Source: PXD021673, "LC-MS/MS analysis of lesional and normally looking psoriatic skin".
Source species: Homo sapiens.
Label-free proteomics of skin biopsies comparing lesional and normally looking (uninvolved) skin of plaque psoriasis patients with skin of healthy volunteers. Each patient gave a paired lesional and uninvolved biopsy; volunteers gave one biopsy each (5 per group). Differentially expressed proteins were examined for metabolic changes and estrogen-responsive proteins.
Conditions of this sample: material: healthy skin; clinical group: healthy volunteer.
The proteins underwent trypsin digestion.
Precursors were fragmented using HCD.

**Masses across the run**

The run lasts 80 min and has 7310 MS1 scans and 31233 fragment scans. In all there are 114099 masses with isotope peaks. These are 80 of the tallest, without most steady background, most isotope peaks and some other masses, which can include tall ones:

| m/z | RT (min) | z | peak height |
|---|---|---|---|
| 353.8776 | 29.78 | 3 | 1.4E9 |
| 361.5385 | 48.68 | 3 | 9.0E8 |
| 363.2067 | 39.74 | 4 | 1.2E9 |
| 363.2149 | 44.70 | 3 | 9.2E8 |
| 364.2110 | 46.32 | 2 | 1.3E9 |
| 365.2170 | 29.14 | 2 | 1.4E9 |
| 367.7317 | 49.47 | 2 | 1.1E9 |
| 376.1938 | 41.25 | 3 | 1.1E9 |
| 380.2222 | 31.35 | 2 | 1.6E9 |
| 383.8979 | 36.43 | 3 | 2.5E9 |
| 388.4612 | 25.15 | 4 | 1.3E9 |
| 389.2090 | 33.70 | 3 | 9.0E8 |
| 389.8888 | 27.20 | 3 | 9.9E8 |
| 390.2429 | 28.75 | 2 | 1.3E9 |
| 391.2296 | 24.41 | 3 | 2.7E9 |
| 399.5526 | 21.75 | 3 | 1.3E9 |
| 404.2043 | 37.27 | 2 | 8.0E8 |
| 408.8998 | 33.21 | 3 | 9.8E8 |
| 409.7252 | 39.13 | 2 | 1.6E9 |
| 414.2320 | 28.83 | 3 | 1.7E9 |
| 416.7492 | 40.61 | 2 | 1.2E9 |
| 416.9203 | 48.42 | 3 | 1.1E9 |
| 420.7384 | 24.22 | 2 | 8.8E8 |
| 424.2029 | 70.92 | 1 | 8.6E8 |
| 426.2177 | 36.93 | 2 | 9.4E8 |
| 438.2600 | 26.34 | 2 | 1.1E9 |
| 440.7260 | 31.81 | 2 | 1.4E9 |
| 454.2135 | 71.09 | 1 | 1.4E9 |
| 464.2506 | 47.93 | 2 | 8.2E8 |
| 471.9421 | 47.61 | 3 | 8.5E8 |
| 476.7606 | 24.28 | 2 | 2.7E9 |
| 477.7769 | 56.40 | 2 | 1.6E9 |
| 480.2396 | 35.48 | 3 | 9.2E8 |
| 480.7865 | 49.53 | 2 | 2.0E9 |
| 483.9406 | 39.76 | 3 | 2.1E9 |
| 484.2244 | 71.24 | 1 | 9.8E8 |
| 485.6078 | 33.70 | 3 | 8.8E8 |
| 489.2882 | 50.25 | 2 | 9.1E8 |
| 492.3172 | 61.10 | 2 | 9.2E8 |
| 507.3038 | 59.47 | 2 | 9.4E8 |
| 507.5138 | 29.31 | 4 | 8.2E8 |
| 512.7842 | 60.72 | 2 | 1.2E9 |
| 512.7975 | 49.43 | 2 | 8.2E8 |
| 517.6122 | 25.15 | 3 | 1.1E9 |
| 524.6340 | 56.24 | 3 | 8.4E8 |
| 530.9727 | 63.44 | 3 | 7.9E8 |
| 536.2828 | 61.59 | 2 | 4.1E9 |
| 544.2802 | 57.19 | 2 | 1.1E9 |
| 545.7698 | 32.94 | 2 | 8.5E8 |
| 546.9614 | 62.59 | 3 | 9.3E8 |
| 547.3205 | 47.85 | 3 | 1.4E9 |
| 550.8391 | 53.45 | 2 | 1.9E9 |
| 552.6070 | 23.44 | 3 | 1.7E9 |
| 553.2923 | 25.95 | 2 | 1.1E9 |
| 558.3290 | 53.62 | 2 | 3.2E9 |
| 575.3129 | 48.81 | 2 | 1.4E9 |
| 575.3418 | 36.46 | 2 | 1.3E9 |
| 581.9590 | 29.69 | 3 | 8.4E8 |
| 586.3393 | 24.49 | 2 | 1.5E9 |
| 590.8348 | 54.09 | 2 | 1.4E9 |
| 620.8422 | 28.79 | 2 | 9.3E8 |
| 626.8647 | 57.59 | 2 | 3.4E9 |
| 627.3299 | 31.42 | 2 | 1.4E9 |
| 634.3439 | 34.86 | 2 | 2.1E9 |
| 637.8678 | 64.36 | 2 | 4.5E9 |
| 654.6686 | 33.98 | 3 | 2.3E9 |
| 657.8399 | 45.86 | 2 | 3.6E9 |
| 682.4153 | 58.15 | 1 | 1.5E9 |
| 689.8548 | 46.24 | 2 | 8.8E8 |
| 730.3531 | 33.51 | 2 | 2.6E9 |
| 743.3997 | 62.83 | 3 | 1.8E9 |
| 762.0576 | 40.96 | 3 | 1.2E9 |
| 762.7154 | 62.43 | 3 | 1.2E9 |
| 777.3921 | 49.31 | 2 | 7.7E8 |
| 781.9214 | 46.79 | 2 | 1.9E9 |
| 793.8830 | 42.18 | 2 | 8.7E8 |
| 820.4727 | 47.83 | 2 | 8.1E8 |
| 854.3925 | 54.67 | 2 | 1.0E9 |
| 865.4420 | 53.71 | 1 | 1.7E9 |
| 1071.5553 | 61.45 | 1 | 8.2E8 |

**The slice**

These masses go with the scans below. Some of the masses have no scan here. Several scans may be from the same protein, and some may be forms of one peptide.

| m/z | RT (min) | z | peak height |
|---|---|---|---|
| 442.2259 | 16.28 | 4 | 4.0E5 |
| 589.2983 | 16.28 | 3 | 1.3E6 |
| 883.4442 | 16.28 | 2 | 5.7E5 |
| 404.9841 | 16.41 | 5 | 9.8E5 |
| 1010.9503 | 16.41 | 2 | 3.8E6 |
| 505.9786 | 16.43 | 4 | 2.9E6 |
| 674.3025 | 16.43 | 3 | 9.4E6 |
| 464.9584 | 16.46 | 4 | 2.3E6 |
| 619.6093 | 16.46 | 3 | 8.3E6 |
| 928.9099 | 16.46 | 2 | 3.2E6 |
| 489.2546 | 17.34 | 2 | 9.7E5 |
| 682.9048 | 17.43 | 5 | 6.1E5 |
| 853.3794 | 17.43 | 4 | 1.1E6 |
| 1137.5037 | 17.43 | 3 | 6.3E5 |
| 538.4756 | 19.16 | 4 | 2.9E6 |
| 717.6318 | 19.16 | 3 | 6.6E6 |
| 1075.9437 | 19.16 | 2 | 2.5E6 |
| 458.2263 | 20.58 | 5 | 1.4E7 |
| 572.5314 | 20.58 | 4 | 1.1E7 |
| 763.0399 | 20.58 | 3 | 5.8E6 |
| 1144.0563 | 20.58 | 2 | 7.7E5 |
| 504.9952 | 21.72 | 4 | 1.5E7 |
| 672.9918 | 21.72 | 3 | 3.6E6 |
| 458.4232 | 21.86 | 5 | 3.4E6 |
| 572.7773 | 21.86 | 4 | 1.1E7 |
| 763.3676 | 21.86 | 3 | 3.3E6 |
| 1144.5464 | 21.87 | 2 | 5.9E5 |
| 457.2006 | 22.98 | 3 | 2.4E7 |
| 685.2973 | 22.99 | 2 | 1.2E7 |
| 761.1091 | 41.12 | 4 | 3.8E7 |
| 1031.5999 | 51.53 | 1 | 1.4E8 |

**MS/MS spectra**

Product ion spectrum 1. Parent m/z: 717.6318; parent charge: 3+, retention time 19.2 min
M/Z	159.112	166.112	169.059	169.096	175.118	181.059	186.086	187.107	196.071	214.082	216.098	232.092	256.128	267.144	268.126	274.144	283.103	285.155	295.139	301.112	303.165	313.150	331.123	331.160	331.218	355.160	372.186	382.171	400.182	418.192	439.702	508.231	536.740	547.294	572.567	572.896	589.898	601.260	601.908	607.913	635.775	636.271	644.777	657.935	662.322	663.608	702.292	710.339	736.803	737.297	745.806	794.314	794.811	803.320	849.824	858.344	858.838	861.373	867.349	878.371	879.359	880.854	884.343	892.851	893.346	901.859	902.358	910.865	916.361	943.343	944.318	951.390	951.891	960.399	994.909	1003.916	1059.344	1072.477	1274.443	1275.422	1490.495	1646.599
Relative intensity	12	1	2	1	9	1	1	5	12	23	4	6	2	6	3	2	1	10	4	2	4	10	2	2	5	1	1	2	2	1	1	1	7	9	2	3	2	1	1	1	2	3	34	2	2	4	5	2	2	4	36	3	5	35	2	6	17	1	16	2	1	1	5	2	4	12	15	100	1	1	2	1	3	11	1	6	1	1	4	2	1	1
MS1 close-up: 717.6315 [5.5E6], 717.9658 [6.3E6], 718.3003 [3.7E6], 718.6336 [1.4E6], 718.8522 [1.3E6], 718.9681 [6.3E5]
Explained peaks: 159.112 int. SV-CO, 166.112 y2++, 169.096 int. SV-H2O, 175.118 y1, 187.107 int. SV, 214.082 b3-H2O, 216.098 int. SQ, 232.092 b3, 303.165 a4, 313.150 b4-H2O, 331.123 int. SQD, 331.160 b4, 331.218 y2, 400.182 b5-H2O, 418.192 b5, 439.702 y7++, 508.231 y8++, 536.740 y9++, 547.294 y4, 601.260 y10++, 635.775 y11-H2O++, 636.271 y11-NH3++, 644.777 y11++, 662.322 y5, 702.292 y12++, 736.803 y13-H2O++, 737.297 y13-NH3++, 745.806 y13++, 794.314 y14-H2O++, 794.811 y14-NH3++, 803.320 y14++, 858.344 y15-H2O++, 858.838 y15-NH3++, 861.373 y7-NH3, 867.349 y15++, 901.859 y16-H2O++, 902.358 y16-NH3++, 910.865 y16++, 951.390 y17-H2O++, 951.891 y17-NH3++, 960.399 y17++, 994.909 y18-H2O++, 1003.916 y18++, 1072.477 y9
Best candidate: GSSVSQDSDSEGHSEDSERR, near certain
From: Filaggrin (FLG, P20930)

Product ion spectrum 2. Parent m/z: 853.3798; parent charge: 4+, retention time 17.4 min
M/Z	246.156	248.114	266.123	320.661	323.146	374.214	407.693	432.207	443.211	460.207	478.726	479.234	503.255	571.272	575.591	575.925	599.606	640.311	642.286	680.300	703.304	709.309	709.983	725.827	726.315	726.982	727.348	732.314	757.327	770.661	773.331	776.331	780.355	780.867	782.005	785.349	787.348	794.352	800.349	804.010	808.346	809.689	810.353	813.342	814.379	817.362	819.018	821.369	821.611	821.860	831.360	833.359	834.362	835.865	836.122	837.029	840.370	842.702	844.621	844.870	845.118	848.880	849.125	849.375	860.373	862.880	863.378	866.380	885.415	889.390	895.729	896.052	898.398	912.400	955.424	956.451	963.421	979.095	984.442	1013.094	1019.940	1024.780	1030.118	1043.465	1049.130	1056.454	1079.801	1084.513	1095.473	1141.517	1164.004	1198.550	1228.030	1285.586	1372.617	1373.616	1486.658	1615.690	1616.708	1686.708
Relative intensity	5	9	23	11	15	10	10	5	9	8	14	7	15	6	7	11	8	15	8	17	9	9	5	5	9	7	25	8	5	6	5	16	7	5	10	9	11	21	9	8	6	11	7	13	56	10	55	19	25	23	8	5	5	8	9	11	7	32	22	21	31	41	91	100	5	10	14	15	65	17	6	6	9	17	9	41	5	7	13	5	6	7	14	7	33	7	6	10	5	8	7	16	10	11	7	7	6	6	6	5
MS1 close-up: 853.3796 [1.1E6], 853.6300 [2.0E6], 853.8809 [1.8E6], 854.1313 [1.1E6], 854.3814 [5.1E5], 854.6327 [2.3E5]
Explained peaks: 246.156 y2, 248.114 b3-H2O, 266.123 b3, 320.661 y5++, 323.146 b4, 374.214 y3, 407.693 y7++, 432.207 a5, 443.211 y8++, 460.207 b5, 478.726 y9++, 503.255 y4, 571.272 y11++, 575.591 b17+++, 575.925 b17+++ 13C, 640.311 y5, 642.286 b19+++, 680.300 b20+++, 709.309 b21+++, 725.827 b15++, 727.348 y6, 757.327 b23+++, 776.331 b24+++, 785.349 b16-H2O++, 794.352 b16++, 808.346 y16++, 814.379 y7, 819.018 b25+++, 842.702 b26+++, 848.880 prec-H2O++++, 849.125 prec-NH3++++, 849.375 prec-NH3++++ 13C, 862.880 b17++, 863.378 b17++ 13C, 866.380 b27+++, 885.415 y8, 889.390 b18-H2O++, 898.398 b18++, 912.400 y18++, 955.424 y28+++, 956.451 y9, 984.442 y29+++, 1013.094 b31+++, 1019.940 b20++, 1030.118 y30+++, 1049.130 y31+++, 1084.513 y10, 1141.517 y11, 1164.004 b24++, 1198.550 y12, 1228.030 b25++, 1285.586 y13, 1372.617 y14, 1373.616 y14 13C, 1486.658 y15, 1615.690 y16
Best candidate: AGHGHSAESSRQSGTHHAENSSGGQAASSHEQAR, near certain
From: Filaggrin (FLG, P20930)

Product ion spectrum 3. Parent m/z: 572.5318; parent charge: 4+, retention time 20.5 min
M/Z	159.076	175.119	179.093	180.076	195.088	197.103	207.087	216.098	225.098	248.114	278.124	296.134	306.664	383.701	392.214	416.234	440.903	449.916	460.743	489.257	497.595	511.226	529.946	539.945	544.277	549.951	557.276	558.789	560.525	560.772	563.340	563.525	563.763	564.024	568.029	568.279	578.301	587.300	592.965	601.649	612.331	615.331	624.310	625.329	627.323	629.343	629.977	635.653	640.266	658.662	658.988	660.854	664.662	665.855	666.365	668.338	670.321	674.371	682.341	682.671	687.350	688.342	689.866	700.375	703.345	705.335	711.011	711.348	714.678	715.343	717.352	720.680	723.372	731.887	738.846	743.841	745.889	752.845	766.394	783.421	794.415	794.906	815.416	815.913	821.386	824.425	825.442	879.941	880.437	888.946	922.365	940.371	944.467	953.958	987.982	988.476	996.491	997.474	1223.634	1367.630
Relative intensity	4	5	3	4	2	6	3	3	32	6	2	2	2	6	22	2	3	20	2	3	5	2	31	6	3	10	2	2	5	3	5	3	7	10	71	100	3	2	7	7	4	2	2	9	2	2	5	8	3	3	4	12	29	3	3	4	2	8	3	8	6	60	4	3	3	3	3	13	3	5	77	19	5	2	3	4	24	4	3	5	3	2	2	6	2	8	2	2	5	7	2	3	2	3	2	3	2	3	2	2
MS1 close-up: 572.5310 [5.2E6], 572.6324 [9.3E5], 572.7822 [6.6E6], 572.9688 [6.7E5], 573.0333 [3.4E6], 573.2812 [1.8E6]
Explained peaks: 159.076 int. SA, 175.119 y1, 195.088 int. GH, 197.103 a2, 207.087 b2-H2O, 216.098 int. SQ, 225.098 b2, 278.124 b3-H2O, 296.134 b3, 306.664 y6-NH3++, 383.701 y8-NH3++, 392.214 y8++, 416.234 y12+++, 449.916 y13+++, 460.743 y9++, 489.257 y10++, 511.226 b5, 549.951 y16+++, 558.789 y11-NH3++, 568.029 prec-H2O++++, 568.279 prec-NH3++++, 592.965 y17+++, 615.331 y12-NH3++, 629.343 y6, 635.653 y18+++, 640.266 b6, 664.662 y19+++, 665.855 y13-NH3++, 674.371 y13++, 688.342 y20+++, 717.352 y21+++, 723.372 y14-NH3++, 731.887 y14++, 743.841 b14-H2O++, 752.845 b14++, 766.394 y8-NH3, 783.421 y8, 815.416 y16-H2O++, 815.913 y16-NH3++, 824.425 y16++, 879.941 y17-H2O++, 880.437 y17-NH3++, 888.946 y17++, 922.365 b9-H2O, 940.371 b9, 944.467 y18-NH3++, 987.982 y19-NH3++, 988.476 y19-NH3++ 13C, 996.491 y19++, 1367.630 b13
Best candidate: HSASQEGQDTIRGHPGPSRGGR, near certain
From: Filaggrin (FLG, P20930)

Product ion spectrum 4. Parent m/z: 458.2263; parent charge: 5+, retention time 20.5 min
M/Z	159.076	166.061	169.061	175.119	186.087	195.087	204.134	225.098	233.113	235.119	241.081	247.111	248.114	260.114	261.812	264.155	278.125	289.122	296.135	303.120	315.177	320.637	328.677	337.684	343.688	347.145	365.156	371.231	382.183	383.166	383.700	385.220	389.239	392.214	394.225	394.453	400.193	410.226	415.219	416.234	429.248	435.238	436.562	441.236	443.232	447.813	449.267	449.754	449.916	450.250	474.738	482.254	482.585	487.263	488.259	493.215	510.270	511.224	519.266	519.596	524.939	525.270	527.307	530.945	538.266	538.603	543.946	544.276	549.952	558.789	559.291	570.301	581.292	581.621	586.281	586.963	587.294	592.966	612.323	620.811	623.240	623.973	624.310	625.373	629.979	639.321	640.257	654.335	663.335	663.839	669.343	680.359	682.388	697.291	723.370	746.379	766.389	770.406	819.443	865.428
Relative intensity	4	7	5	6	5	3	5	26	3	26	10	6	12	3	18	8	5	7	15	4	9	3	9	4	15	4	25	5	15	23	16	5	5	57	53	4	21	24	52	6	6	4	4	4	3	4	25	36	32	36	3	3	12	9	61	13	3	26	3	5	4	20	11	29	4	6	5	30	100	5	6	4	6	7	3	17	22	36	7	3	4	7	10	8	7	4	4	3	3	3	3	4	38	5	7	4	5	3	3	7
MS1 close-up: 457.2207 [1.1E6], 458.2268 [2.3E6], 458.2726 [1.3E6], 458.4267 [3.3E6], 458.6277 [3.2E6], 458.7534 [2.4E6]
Same neutral mass as scan 3, at another charge and at about the same time. Shared peaks include scan 3's b3, b5, y1, y8++, y12+++, y13+++, y16+++ and y17+++.
Explained peaks: 159.076 int. SA, 175.119 y1, 186.087 int. GQ, 195.087 int. GH, 225.098 b2, 235.119 int. HP, 247.111 b5-H2O++, 261.812 y8+++, 278.125 b3-H2O, 296.135 b3, 315.177 y6++, 320.637 b6++, 343.688 y7++, 365.156 b4-H2O, 383.166 b4, 383.700 y8-NH3++, 392.214 y8++, 416.234 y12+++, 449.916 y13+++, 450.250 y13+++ 13C, 488.259 y14+++, 493.215 b5-H2O, 511.224 b5, 530.945 y15+++, 549.952 y16+++, 558.789 y11-NH3++, 559.291 y11-NH3++ 13C, 592.966 y17+++, 612.323 y6-NH3, 623.240 b6-NH3, 669.343 y7-NH3, 697.291 b7, 723.370 y14-NH3++, 766.389 y8-NH3
Best candidate: HSASQEGQDTIRGHPGPSRGGR, near certain
From: Filaggrin (FLG, P20930)

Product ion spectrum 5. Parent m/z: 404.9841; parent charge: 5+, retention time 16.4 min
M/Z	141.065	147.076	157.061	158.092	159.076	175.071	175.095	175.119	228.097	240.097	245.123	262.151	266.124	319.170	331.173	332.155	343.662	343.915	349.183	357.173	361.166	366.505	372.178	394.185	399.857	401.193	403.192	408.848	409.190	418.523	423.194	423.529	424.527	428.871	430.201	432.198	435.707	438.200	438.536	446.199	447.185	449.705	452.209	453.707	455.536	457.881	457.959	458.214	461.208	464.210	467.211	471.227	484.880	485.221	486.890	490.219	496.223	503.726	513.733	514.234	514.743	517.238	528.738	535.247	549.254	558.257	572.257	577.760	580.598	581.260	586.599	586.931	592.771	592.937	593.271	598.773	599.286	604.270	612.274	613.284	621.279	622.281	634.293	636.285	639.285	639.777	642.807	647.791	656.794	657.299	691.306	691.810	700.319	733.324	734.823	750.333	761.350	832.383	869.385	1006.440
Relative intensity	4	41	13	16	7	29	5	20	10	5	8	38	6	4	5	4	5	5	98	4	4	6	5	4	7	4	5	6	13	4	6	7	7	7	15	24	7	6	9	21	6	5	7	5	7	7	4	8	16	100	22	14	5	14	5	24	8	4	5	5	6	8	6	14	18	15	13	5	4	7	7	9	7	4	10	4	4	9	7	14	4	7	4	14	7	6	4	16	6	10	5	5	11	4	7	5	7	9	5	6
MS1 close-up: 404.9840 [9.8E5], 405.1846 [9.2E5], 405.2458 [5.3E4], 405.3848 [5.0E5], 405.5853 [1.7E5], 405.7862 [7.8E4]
Explained peaks: 141.065 int. SA-H2O, 147.076 a2, 157.061 b2-H2O, 158.092 y1-NH3, 159.076 int. SA, 175.071 b2, 175.095 y3++, 175.119 y1, 228.097 b3-H2O, 245.123 y2-NH3, 262.151 y2, 266.124 int. HQ, 331.173 y3-H2O, 332.155 y3-NH3, 349.183 y3, 394.185 int. HQQ, 424.527 b12+++, 446.199 y4-H2O, 447.185 y4-NH3, 464.210 y4, 467.211 b13+++, 490.219 int. SHHQ, 496.223 b14+++, 503.726 b10++, 517.238 y5-H2O, 535.247 y5, 572.257 b11++, 604.270 y6-H2O, 622.281 y6, 636.285 b12++, 639.777 y12-H2O++, 691.306 b13-H2O++, 691.810 b13-H2O++ 13C, 700.319 b13++, 734.823 b14-H2O++, 750.333 y7, 869.385 b9, 1006.440 b10
Best candidate: SSAGERHGSHHQQSADSSR, near certain
From: Filaggrin (FLG, P20930)

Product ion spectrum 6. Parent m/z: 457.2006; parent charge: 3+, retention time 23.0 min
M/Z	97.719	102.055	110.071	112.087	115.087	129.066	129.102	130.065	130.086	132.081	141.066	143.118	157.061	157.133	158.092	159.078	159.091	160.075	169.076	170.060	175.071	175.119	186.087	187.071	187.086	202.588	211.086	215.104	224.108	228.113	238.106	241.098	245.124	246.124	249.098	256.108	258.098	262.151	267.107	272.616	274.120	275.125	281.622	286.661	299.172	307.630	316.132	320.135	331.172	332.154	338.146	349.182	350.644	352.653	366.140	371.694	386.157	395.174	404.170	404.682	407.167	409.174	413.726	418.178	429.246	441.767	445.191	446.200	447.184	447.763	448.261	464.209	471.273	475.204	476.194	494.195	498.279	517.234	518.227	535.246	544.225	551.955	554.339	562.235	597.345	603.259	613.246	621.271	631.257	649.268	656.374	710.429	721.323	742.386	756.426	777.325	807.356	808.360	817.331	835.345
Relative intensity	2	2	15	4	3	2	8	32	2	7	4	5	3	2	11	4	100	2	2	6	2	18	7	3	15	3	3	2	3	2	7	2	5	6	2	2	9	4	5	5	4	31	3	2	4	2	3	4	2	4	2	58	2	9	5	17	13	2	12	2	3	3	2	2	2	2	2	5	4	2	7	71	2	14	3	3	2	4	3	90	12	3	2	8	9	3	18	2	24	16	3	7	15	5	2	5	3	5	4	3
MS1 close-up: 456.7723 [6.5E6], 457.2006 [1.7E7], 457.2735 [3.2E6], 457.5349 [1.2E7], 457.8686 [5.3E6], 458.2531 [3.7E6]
Explained peaks: 102.055 immonium E, 110.071 immonium H, 112.087 immonium R-NH3, 141.066 int. AS-H2O, 157.061 int. SS-H2O, 158.092 y1-NH3, 159.078 int. AS, 159.091 immonium W, 175.071 int. SS, 175.119 y1, 187.071 int. AD, 202.588 b3++, 238.106 b4++, 245.124 y2-NH3, 246.124 int. SW-CO, 249.098 int. HE-H2O, 256.108 int. SW-H2O, 262.151 y2, 267.107 int. HE, 272.616 b5-H2O++, 274.120 int. SW, 275.125 b2, 281.622 b5++, 316.132 b6-H2O++, 320.135 int. HEA-H2O, 331.172 y3-H2O, 332.154 y3-NH3, 338.146 int. HEA, 349.182 y3, 352.653 y6-NH3++, 386.157 b3-H2O, 404.170 b3, 404.682 y7++, 409.174 b7-H2O++, 418.178 b7++, 446.200 y4-H2O, 447.184 y4-NH3, 464.209 y4, 475.204 b4, 517.234 y5-H2O, 535.246 y5, 544.225 b5-H2O, 562.235 b5, 621.271 a6, 631.257 b6-H2O, 649.268 b6, 721.323 y6, 807.356 a7, 808.360 y7, 817.331 b7-H2O, 835.345 b7
Best candidate: HHEASSWADSSR, near certain
From: Filaggrin (FLG, P20930)

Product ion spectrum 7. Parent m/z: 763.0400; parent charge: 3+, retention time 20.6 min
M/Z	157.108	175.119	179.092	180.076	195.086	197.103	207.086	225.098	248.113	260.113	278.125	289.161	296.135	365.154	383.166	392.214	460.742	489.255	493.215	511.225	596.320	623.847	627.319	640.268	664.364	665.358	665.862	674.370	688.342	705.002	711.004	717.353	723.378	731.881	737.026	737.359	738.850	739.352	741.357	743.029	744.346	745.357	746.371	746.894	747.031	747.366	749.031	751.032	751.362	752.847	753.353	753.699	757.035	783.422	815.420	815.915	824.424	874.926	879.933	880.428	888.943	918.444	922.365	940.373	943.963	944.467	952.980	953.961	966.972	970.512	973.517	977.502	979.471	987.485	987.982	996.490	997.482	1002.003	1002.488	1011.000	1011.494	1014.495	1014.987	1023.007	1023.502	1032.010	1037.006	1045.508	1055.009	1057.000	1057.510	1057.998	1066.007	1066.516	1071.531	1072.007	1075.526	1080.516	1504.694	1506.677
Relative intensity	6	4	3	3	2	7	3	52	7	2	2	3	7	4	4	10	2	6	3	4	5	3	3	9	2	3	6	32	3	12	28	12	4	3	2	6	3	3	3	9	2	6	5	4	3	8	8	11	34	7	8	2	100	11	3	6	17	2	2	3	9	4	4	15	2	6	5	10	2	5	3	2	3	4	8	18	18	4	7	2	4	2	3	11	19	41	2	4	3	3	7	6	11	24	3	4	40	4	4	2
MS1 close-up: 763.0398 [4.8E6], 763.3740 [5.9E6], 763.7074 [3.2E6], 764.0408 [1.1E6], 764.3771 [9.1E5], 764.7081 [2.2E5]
The same neutral mass as scan 3, in a different charge state and at about the same time. Recurring here: scan 3's y10++, y13++, y14++, y16++, y17++, y19++, y20+++ and y21+++.
Explained peaks: 157.108 y1-H2O, 175.119 y1, 195.086 int. GH, 197.103 a2, 207.086 b2-H2O, 225.098 b2, 278.125 b3-H2O, 289.161 y3, 296.135 b3, 365.154 b4-H2O, 383.166 b4, 392.214 y8++, 460.742 y9++, 489.255 y10++, 493.215 b5-H2O, 511.225 b5, 623.847 y12++, 640.268 b6, 665.358 y13-H2O++, 665.862 y13-NH3++, 674.370 y13++, 688.342 y20+++, 717.353 y21+++, 723.378 y14-NH3++, 731.881 y14++, 752.847 b14++, 753.353 b14++ 13C, 757.035 prec-H2O+++, 783.422 y8, 815.420 y16-H2O++, 815.915 y16-NH3++, 824.424 y16++, 879.933 y17-H2O++, 880.428 y17-NH3++, 888.943 y17++, 922.365 b9-H2O, 940.373 b9, 943.963 y18-H2O++, 944.467 y18-NH3++, 952.980 y18++, 977.502 y10, 987.485 y19-H2O++, 987.982 y19-NH3++, 996.490 y19++, 1023.007 y20-H2O++, 1023.502 y20-NH3++, 1032.010 y20++, 1057.000 b21++, 1057.510 b21++ 13C, 1066.516 y21-H2O++, 1075.526 y21++, 1504.694 b14
Best candidate: HSASQEGQDTIRGHPGPSRGGR, near certain
From: Filaggrin (FLG, P20930)

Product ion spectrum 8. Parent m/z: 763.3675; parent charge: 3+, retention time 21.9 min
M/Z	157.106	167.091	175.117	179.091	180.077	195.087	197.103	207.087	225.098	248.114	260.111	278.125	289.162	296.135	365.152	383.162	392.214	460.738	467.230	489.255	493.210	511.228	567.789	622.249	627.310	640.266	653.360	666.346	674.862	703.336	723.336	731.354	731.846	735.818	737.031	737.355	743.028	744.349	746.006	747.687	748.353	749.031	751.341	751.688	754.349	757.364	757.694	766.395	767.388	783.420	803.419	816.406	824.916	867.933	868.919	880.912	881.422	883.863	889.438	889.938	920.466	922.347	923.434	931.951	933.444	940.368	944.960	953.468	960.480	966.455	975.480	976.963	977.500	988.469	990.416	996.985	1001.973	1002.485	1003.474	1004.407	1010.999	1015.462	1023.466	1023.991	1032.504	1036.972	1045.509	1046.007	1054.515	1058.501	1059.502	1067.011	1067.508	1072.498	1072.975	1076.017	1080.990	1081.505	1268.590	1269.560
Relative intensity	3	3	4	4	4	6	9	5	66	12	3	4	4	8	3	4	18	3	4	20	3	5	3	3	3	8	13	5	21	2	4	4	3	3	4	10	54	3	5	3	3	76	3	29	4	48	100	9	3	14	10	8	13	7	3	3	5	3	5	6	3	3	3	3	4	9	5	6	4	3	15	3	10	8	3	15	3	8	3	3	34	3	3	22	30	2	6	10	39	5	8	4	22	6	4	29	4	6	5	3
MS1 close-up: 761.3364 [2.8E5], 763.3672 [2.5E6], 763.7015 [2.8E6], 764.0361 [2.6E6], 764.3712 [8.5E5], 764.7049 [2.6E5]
Relative to scan 7, the neutral mass is about 0.98 Da heavier. Shared peaks include that scan's b9, y1, y3, y8, y8++, y9++, y10 and y10++. Shifted by that mass, divided by the ion's charge: scan 7's y13++ to 674.862, y16++ to 824.916, y17++ to 889.438, y18++ to 953.468, y19++ to 996.985.
Explained peaks: 157.106 y1-H2O, 167.091 int. GH-CO, 175.117 y1, 195.087 int. GH, 197.103 a2, 207.087 b2-H2O, 225.098 b2, 278.125 b3-H2O, 289.162 y3, 296.135 b3, 365.152 b4-H2O, 383.162 b4, 392.214 y8++, 460.738 y9++, 489.255 y10++, 493.210 b5-H2O, 511.228 b5, 622.249 b6-H2O, 640.266 b6, 666.346 y13-NH3++, 674.862 y13++, 757.364 prec-H2O+++, 757.694 prec-NH3+++, 766.395 y8-NH3, 783.420 y8, 816.406 y16-NH3++, 824.916 y16++, 889.438 y17++, 889.938 y17++ 13C, 940.368 b9, 944.960 y18-NH3++, 953.468 y18++, 960.480 y10-NH3, 977.500 y10, 988.469 y19-NH3++, 996.985 y19++, 1023.991 y20-NH3++, 1032.504 y20++, 1067.011 y21-H2O++, 1067.508 y21-NH3++, 1076.017 y21++
Best candidate: HSASQEGQDTIR[Deamidated]GHPGPSRGGR, very likely
From: Filaggrin (FLG, P20930)

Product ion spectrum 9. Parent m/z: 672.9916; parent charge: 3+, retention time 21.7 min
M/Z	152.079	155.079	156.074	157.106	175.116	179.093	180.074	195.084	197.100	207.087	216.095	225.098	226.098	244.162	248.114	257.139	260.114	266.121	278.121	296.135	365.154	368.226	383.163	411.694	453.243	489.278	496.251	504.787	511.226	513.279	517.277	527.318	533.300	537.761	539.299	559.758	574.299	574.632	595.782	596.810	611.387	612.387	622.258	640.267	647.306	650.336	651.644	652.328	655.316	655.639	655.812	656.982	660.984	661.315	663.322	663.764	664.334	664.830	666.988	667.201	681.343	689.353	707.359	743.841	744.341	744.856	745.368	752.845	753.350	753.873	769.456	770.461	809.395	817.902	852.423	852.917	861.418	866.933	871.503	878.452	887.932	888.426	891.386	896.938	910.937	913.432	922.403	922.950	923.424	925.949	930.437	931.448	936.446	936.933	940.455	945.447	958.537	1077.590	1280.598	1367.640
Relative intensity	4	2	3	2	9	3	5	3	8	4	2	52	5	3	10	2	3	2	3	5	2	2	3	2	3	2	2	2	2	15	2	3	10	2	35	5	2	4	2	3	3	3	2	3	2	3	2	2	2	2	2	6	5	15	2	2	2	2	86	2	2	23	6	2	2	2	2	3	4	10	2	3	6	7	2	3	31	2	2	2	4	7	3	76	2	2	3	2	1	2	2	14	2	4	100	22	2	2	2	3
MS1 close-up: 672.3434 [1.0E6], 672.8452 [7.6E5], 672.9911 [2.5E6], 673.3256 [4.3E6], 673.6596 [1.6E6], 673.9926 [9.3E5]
Relative to scan 4, this peptide measures about 270.14 Da lighter. Recurring here: scan 4's b2, b3, b4, b5 and y1. Shifted by that mass, divided by the ion's charge: that scan's y8++ to 257.139 (y5++ here).
Explained peaks: 175.116 y1, 197.100 a2, 207.087 b2-H2O, 225.098 b2, 257.139 y5++, 278.121 b3-H2O, 296.135 b3, 365.154 b4-H2O, 383.163 b4, 496.251 y5-NH3, 511.226 b5, 513.279 y5, 539.299 y10++, 596.810 y11++, 622.258 b6-H2O, 640.267 b6, 650.336 y6, 652.328 y12-NH3++, 655.812 b12++, 666.988 prec-H2O+++, 689.353 y13++, 707.359 y7, 743.841 b14-H2O++, 744.341 b14-NH3++, 752.845 b14++, 753.350 b14++ 13C, 753.873 y14++, 809.395 y15-NH3++, 817.902 y15++, 861.418 y16++, 887.932 y17-H2O++, 888.426 y17-NH3++, 896.938 y17++, 931.448 y18-H2O++, 940.455 y18++, 958.537 y9-H2O, 1077.590 y10, 1367.640 b13
Best candidate: HSASQEGQDTIRGHPGPSR, near certain
From: Filaggrin (FLG, P20930)

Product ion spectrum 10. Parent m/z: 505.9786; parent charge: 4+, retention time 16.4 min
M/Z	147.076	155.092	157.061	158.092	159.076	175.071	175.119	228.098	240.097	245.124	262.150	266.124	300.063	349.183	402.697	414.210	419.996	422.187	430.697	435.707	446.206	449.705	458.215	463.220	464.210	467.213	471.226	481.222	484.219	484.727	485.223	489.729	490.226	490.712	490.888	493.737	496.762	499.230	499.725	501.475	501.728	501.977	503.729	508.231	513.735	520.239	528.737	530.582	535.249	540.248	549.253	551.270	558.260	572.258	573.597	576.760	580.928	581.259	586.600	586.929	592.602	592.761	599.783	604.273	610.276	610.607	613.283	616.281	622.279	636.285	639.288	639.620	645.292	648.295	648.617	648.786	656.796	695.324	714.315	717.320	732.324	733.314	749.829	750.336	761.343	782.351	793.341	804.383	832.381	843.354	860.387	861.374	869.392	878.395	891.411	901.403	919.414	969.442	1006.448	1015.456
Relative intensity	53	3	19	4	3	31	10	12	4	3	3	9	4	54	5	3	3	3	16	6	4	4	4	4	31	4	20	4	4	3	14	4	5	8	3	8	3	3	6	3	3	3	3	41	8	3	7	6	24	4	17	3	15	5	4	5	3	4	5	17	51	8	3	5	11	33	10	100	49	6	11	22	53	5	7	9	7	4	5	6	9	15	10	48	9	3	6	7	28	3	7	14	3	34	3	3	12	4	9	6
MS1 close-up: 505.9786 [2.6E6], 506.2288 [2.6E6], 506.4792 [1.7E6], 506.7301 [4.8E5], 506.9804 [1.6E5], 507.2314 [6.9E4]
Same neutral mass as scan 5, at another charge and at about the same time. Shared peaks include scan 5's b13+++, y1, y2, y3, y4, y5, y6 and y7.
Explained peaks: 147.076 a2, 157.061 b2-H2O, 158.092 y1-NH3, 159.076 int. SA, 175.071 b2, 175.119 y1, 228.098 b3-H2O, 245.124 y2-NH3, 262.150 y2, 266.124 int. HQ, 349.183 y3, 414.210 int. AGER, 430.697 y8-H2O++, 464.210 y4, 467.213 b13+++, 484.219 y18++++, 499.230 y9-H2O++, 501.475 prec-H2O++++, 501.728 prec-H2O++++ 13C, 501.977 prec-H2O++++ 13C2, 503.729 b10++, 508.231 y9++, 530.582 y14+++, 535.249 y5, 572.258 b11++, 573.597 y15+++, 576.760 y10++, 592.602 y16+++, 604.273 y6-H2O, 616.281 y17+++, 622.279 y6, 636.285 b12++, 645.292 y18+++, 648.786 y12++, 717.320 y13++, 732.324 y7-H2O, 733.314 y7-NH3, 750.336 y7, 782.351 b8, 860.387 y8-H2O, 861.374 y8-NH3, 869.392 b9, 878.395 y8, 1006.448 b10, 1015.456 y9
Best candidate: SSAGERHGSHHQQSADSSR, near certain
From: Filaggrin (FLG, P20930)

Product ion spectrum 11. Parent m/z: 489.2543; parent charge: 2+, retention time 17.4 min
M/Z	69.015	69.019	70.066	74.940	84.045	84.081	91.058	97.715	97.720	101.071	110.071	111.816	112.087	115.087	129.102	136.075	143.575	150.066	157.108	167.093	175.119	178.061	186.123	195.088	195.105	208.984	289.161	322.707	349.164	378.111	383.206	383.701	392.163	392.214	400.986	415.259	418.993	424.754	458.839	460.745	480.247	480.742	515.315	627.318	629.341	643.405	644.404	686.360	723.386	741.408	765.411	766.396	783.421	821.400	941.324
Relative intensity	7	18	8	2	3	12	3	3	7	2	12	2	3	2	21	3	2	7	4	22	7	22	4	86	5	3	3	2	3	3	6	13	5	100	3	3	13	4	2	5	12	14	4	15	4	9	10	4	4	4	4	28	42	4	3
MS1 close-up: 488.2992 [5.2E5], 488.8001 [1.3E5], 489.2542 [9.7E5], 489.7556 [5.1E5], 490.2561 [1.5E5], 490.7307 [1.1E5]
Against scan 3, the neutral mass is about 1309.60 Da lighter. The peaks in common include that scan's y1, y6, y8, y8++ and y9++.
Explained peaks: 70.066 immonium P, 110.071 immonium H, 112.087 immonium R-NH3, 157.108 y1-H2O, 167.093 a2, 175.119 y1, 195.088 b2, 289.161 y3, 349.164 b4, 383.206 y8-H2O++, 383.701 y8-NH3++, 392.214 y8++, 460.745 y9++, 480.247 prec-H2O++, 480.742 prec-NH3++, 629.341 y6, 686.360 y7, 765.411 y8-H2O, 766.396 y8-NH3, 783.421 y8
Best candidate: GHPGPSRGGR, near certain
From: Filaggrin (FLG, P20930)

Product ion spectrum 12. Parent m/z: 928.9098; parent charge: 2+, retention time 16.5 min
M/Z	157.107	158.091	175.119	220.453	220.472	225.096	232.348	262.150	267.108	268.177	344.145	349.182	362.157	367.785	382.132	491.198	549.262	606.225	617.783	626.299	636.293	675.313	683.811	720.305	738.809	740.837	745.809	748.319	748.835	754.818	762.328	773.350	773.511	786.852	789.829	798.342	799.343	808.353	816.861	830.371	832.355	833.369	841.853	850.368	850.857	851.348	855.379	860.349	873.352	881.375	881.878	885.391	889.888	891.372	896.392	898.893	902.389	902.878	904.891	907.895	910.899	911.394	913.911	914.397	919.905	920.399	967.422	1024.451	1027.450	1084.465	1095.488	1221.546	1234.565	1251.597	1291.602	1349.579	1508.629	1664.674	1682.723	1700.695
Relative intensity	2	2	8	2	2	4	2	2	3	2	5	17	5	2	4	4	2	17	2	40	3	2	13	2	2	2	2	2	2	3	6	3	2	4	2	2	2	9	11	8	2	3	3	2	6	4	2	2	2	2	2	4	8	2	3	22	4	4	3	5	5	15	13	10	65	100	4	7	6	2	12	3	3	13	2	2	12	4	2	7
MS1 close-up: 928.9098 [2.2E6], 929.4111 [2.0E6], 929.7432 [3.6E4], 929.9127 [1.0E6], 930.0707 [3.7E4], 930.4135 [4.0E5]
Explained peaks: 157.107 y1-H2O, 158.091 y1-NH3, 175.119 y1, 225.096 b2, 262.150 y2, 267.108 int. HE, 344.145 b3-H2O, 349.182 y3, 362.157 b3, 382.132 int. HED, 491.198 b4, 549.262 y5, 606.225 b5, 617.783 y12-NH3++, 626.299 y12++, 636.293 y6, 683.811 y13++, 745.809 b14-H2O++, 754.818 b14++, 762.328 b6, 773.350 y7, 789.829 b15-NH3++, 798.342 b15++, 808.353 y15-NH3++, 816.861 y15++, 830.371 y8, 833.369 b7, 841.853 b16++, 873.352 b8-NH3, 885.391 y16++, 919.905 prec-H2O++, 920.399 prec-NH3++, 967.422 y9, 1024.451 y10, 1027.450 b9, 1084.465 b10, 1095.488 y11, 1234.565 y12-NH3, 1251.597 y12, 1349.579 y13-NH3, 1508.629 b14, 1664.674 b16-H2O
Best candidate: SHHEDRAGHGHSAESSR, near certain
From: Filaggrin (FLG, P20930)

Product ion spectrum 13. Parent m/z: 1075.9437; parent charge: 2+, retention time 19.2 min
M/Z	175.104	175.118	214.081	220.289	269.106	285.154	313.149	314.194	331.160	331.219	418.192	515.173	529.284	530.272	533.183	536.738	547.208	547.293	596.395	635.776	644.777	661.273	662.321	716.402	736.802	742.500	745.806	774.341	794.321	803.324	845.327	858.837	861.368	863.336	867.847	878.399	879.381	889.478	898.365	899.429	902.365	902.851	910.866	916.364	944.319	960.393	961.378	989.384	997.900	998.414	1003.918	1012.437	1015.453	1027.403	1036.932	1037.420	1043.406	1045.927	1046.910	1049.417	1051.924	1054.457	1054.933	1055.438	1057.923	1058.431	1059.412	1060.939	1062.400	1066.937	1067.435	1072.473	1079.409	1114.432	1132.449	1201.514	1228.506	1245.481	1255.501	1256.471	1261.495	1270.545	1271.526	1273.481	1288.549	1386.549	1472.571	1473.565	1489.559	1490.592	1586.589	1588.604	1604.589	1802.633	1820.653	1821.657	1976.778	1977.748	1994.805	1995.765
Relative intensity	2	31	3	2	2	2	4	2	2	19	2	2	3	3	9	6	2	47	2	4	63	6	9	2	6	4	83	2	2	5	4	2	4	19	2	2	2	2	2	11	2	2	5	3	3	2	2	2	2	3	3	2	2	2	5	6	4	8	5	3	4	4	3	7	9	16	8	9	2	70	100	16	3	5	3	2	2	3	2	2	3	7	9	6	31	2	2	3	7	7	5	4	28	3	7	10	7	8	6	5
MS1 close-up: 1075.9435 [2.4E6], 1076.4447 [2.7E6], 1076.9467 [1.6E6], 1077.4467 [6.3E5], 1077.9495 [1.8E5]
Same neutral mass as scan 1, in a different charge state and at about the same time. The peaks in common include scan 1's y5, y9, y11++, y13++, y14++, y16++, y17++ and y18++.
Explained peaks: 175.118 y1, 214.081 b3-H2O, 313.149 b4-H2O, 314.194 y2-NH3, 331.160 b4, 331.219 y2, 418.192 b5, 529.284 y4-H2O, 530.272 y4-NH3, 547.293 y4, 635.776 y11-H2O++, 644.777 y11++, 661.273 b7, 662.321 y5, 736.802 y13-H2O++, 745.806 y13++, 774.341 y6-NH3, 794.321 y14-H2O++, 803.324 y14++, 845.327 b9-H2O, 858.837 y15-NH3++, 861.368 y7-NH3, 863.336 b9, 878.399 y7, 910.866 y16++, 960.393 y17++, 998.414 y8-NH3, 1003.918 y18++, 1015.453 y8, 1054.457 y9-H2O, 1055.438 y9-NH3, 1066.937 prec-H2O++, 1067.435 prec-NH3++, 1072.473 y9, 1079.409 b11, 1201.514 y10, 1256.471 b13-NH3, 1270.545 y11-H2O, 1271.526 y11-NH3, 1273.481 b13, 1288.549 y11, 1386.549 y12-NH3, 1473.565 y13-NH3, 1489.559 b15, 1490.592 y13, 1586.589 b16-H2O, 1588.604 y14-NH3, 1604.589 b16, 1802.633 b18-H2O, 1820.653 b18, 1821.657 b18 13C, 1976.778 b19
Best candidate: GSSVSQDSDSEGHSEDSERR, near certain
From: Filaggrin (FLG, P20930)

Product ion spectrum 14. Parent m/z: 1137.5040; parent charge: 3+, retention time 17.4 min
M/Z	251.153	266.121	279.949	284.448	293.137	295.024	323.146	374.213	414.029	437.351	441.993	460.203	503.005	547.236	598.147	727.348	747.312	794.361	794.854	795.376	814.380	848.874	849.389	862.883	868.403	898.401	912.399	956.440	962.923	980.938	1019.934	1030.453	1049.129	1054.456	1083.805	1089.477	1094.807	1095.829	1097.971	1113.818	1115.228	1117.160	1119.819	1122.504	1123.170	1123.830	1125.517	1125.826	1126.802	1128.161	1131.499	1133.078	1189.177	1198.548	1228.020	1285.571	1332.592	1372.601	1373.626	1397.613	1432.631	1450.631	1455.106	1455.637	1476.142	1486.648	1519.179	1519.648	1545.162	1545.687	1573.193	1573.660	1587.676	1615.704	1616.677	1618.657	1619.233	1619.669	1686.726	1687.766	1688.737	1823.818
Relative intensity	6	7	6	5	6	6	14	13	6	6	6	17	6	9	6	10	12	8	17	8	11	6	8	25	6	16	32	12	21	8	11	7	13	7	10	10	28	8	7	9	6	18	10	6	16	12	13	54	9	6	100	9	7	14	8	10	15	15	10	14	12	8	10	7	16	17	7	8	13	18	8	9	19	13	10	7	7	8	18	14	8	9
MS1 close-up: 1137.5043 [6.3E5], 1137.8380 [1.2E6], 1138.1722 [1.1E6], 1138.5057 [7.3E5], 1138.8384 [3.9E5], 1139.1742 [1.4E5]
Same neutral mass as scan 2, at another charge and at about the same time. The peaks in common include that scan's y9, y12, y13, y14, y15, y16, y18++ and y31+++.
Explained peaks: 266.121 b3, 323.146 b4, 374.213 y3, 460.203 b5, 547.236 b6, 727.348 y6, 747.312 b8, 794.361 b16++, 814.380 y7, 862.883 b17++, 868.403 y8-NH3, 898.401 b18++, 912.399 y18++, 956.440 y9, 962.923 b19++, 980.938 y19++, 1019.934 b20++, 1049.129 y31+++, 1054.456 b21-H2O++, 1094.807 y32+++, 1097.971 b22-H2O++, 1113.818 y33+++, 1131.499 prec-H2O+++, 1198.548 y12, 1228.020 b25++, 1285.571 y13, 1332.592 y26++, 1372.601 y14, 1432.631 y28++, 1450.631 b15, 1476.142 y29++, 1486.648 y15, 1573.193 y31++, 1587.676 b16, 1615.704 y16, 1686.726 y17, 1823.818 y18
Best candidate: AGHGHSAESSRQSGTHHAENSSGGQAASSHEQAR, near certain
From: Filaggrin (FLG, P20930)

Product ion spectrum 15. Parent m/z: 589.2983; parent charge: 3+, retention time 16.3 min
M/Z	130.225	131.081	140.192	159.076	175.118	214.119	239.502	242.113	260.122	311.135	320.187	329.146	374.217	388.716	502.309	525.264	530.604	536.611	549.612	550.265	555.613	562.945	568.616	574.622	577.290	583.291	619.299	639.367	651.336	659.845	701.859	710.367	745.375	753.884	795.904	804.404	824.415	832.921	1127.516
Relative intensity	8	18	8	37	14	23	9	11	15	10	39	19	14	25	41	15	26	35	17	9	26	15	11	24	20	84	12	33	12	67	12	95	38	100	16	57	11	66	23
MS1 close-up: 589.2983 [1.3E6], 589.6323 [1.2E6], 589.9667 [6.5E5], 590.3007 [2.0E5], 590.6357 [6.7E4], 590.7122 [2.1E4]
Explained peaks: 131.081 a2, 159.076 b2, 175.118 y1, 242.113 b3-H2O, 260.122 b3, 320.187 y5++, 329.146 b4-H2O, 374.217 y3, 388.716 y6++, 502.309 y4, 536.611 y15+++, 555.613 y16+++, 583.291 prec-H2O+++, 639.367 y5, 651.336 y12-NH3++, 659.845 y12++, 701.859 y13-NH3++, 710.367 y13++, 745.375 y14-NH3++, 753.884 y14++, 804.404 y15++, 832.921 y16++, 1127.516 b12
Best candidate: TGTSTGGRQGSHHKQAR, near certain
From: Filaggrin (FLG, P20930)

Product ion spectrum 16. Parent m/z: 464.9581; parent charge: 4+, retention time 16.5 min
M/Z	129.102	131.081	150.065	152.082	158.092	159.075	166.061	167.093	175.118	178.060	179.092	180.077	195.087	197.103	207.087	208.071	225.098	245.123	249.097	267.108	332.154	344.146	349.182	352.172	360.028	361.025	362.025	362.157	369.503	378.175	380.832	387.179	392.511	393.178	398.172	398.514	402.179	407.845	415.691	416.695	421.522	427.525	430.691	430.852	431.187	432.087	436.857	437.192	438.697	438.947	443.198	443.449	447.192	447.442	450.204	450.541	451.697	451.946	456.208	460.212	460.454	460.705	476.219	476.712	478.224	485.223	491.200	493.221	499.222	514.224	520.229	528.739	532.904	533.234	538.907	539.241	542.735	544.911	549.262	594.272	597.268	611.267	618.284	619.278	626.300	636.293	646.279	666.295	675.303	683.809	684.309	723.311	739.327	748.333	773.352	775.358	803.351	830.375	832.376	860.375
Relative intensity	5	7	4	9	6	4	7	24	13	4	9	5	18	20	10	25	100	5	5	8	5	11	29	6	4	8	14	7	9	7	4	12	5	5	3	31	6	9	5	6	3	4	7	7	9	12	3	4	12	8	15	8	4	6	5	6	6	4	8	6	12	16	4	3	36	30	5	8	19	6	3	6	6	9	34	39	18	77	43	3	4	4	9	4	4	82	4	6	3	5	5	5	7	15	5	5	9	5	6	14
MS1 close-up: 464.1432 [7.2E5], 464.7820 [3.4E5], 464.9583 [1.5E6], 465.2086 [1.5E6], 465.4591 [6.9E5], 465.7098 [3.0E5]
The same neutral mass as scan 12, in a different charge state and at about the same time. Shared peaks include that scan's y1, y3, y5, y6, y7, y8, y12++ and y13++.
Explained peaks: 131.081 int. SA-CO, 158.092 y1-NH3, 159.075 int. SA, 167.093 int. GH-CO, 175.118 y1, 195.087 int. GH, 197.103 a2, 207.087 b2-H2O, 225.098 b2, 245.123 y2-NH3, 249.097 int. HE-H2O, 267.108 int. HE, 332.154 y3-NH3, 344.146 b3-H2O, 349.182 y3, 362.157 b3, 378.175 y7-H2O++, 387.179 y7++, 407.845 b11+++, 415.691 y8++, 436.857 b12+++, 437.192 b12+++ 13C, 443.198 y16++++, 443.449 y16++++ 13C, 456.208 y13+++, 460.212 y4-H2O, 460.454 prec-H2O++++, 460.705 prec-NH3++++, 478.224 y4, 491.200 b4, 499.222 y14+++, 514.224 b9++, 539.241 y11-H2O++, 542.735 b10++, 544.911 y15+++, 549.262 y5, 611.267 b11++, 618.284 y6-H2O, 626.300 y12++, 636.293 y6, 675.303 y13-NH3++, 683.809 y13++, 684.309 y13++ 13C, 739.327 y14-H2O++, 748.333 y14++, 773.352 y7, 830.375 y8
Best candidate: SHHEDRAGHGHSAESSR, near certain
From: Filaggrin (FLG, P20930)

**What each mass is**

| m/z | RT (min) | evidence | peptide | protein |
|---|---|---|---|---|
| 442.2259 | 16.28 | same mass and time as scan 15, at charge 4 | TGTSTGGRQGSHHKQAR | FLG |
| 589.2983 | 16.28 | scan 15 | TGTSTGGRQGSHHKQAR | FLG |
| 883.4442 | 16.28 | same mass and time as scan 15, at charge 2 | TGTSTGGRQGSHHKQAR | FLG |
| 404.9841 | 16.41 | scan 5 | SSAGERHGSHHQQSADSSR | FLG |
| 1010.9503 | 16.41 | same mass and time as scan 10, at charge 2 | SSAGERHGSHHQQSADSSR | FLG |
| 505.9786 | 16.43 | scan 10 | SSAGERHGSHHQQSADSSR | FLG |
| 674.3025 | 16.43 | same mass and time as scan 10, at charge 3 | SSAGERHGSHHQQSADSSR | FLG |
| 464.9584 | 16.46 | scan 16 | SHHEDRAGHGHSAESSR | FLG |
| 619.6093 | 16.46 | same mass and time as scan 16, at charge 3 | SHHEDRAGHGHSAESSR | FLG |
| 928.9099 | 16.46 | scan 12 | SHHEDRAGHGHSAESSR | FLG |
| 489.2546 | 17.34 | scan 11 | GHPGPSRGGR | FLG |
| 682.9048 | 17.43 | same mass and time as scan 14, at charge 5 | AGHGHSAESSRQSGTHHAENSSGGQAASSHEQAR | FLG |
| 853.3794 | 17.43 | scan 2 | AGHGHSAESSRQSGTHHAENSSGGQAASSHEQAR | FLG |
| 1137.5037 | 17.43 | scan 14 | AGHGHSAESSRQSGTHHAENSSGGQAASSHEQAR | FLG |
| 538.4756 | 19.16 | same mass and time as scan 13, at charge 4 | GSSVSQDSDSEGHSEDSERR | FLG |
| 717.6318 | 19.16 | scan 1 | GSSVSQDSDSEGHSEDSERR | FLG |
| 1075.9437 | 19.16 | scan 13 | GSSVSQDSDSEGHSEDSERR | FLG |
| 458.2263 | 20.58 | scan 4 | HSASQEGQDTIRGHPGPSRGGR | FLG |
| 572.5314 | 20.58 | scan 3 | HSASQEGQDTIRGHPGPSRGGR | FLG |
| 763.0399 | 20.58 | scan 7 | HSASQEGQDTIRGHPGPSRGGR | FLG |
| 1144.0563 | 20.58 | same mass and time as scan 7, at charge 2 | HSASQEGQDTIRGHPGPSRGGR | FLG |
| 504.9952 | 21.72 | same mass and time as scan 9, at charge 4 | HSASQEGQDTIRGHPGPSR | FLG |
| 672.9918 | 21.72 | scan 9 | HSASQEGQDTIRGHPGPSR | FLG |
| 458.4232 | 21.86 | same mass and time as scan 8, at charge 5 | HSASQEGQDTIR[Deamidated]GHPGPSRGGR | FLG |
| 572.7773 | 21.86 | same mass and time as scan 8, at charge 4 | HSASQEGQDTIR[Deamidated]GHPGPSRGGR | FLG |
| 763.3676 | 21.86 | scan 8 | HSASQEGQDTIR[Deamidated]GHPGPSRGGR | FLG |
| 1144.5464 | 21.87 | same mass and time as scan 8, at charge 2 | HSASQEGQDTIR[Deamidated]GHPGPSRGGR | FLG |
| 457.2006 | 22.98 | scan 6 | HHEASSWADSSR | FLG |
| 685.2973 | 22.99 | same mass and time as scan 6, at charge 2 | HHEASSWADSSR | FLG |
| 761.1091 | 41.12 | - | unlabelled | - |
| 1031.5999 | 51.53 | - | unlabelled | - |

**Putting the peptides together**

- Scans 1, 2, 3, 4, 5, 6, 7, 8, 9, 10, 11, 12, 13, 14, 15 and 16: 9 peptides of Filaggrin (FLG, P20930). These scans cover residues 2128-2149, 2210-2221, 2240-2259, 2284-2342 and 2431-2447 of its 4061 residues.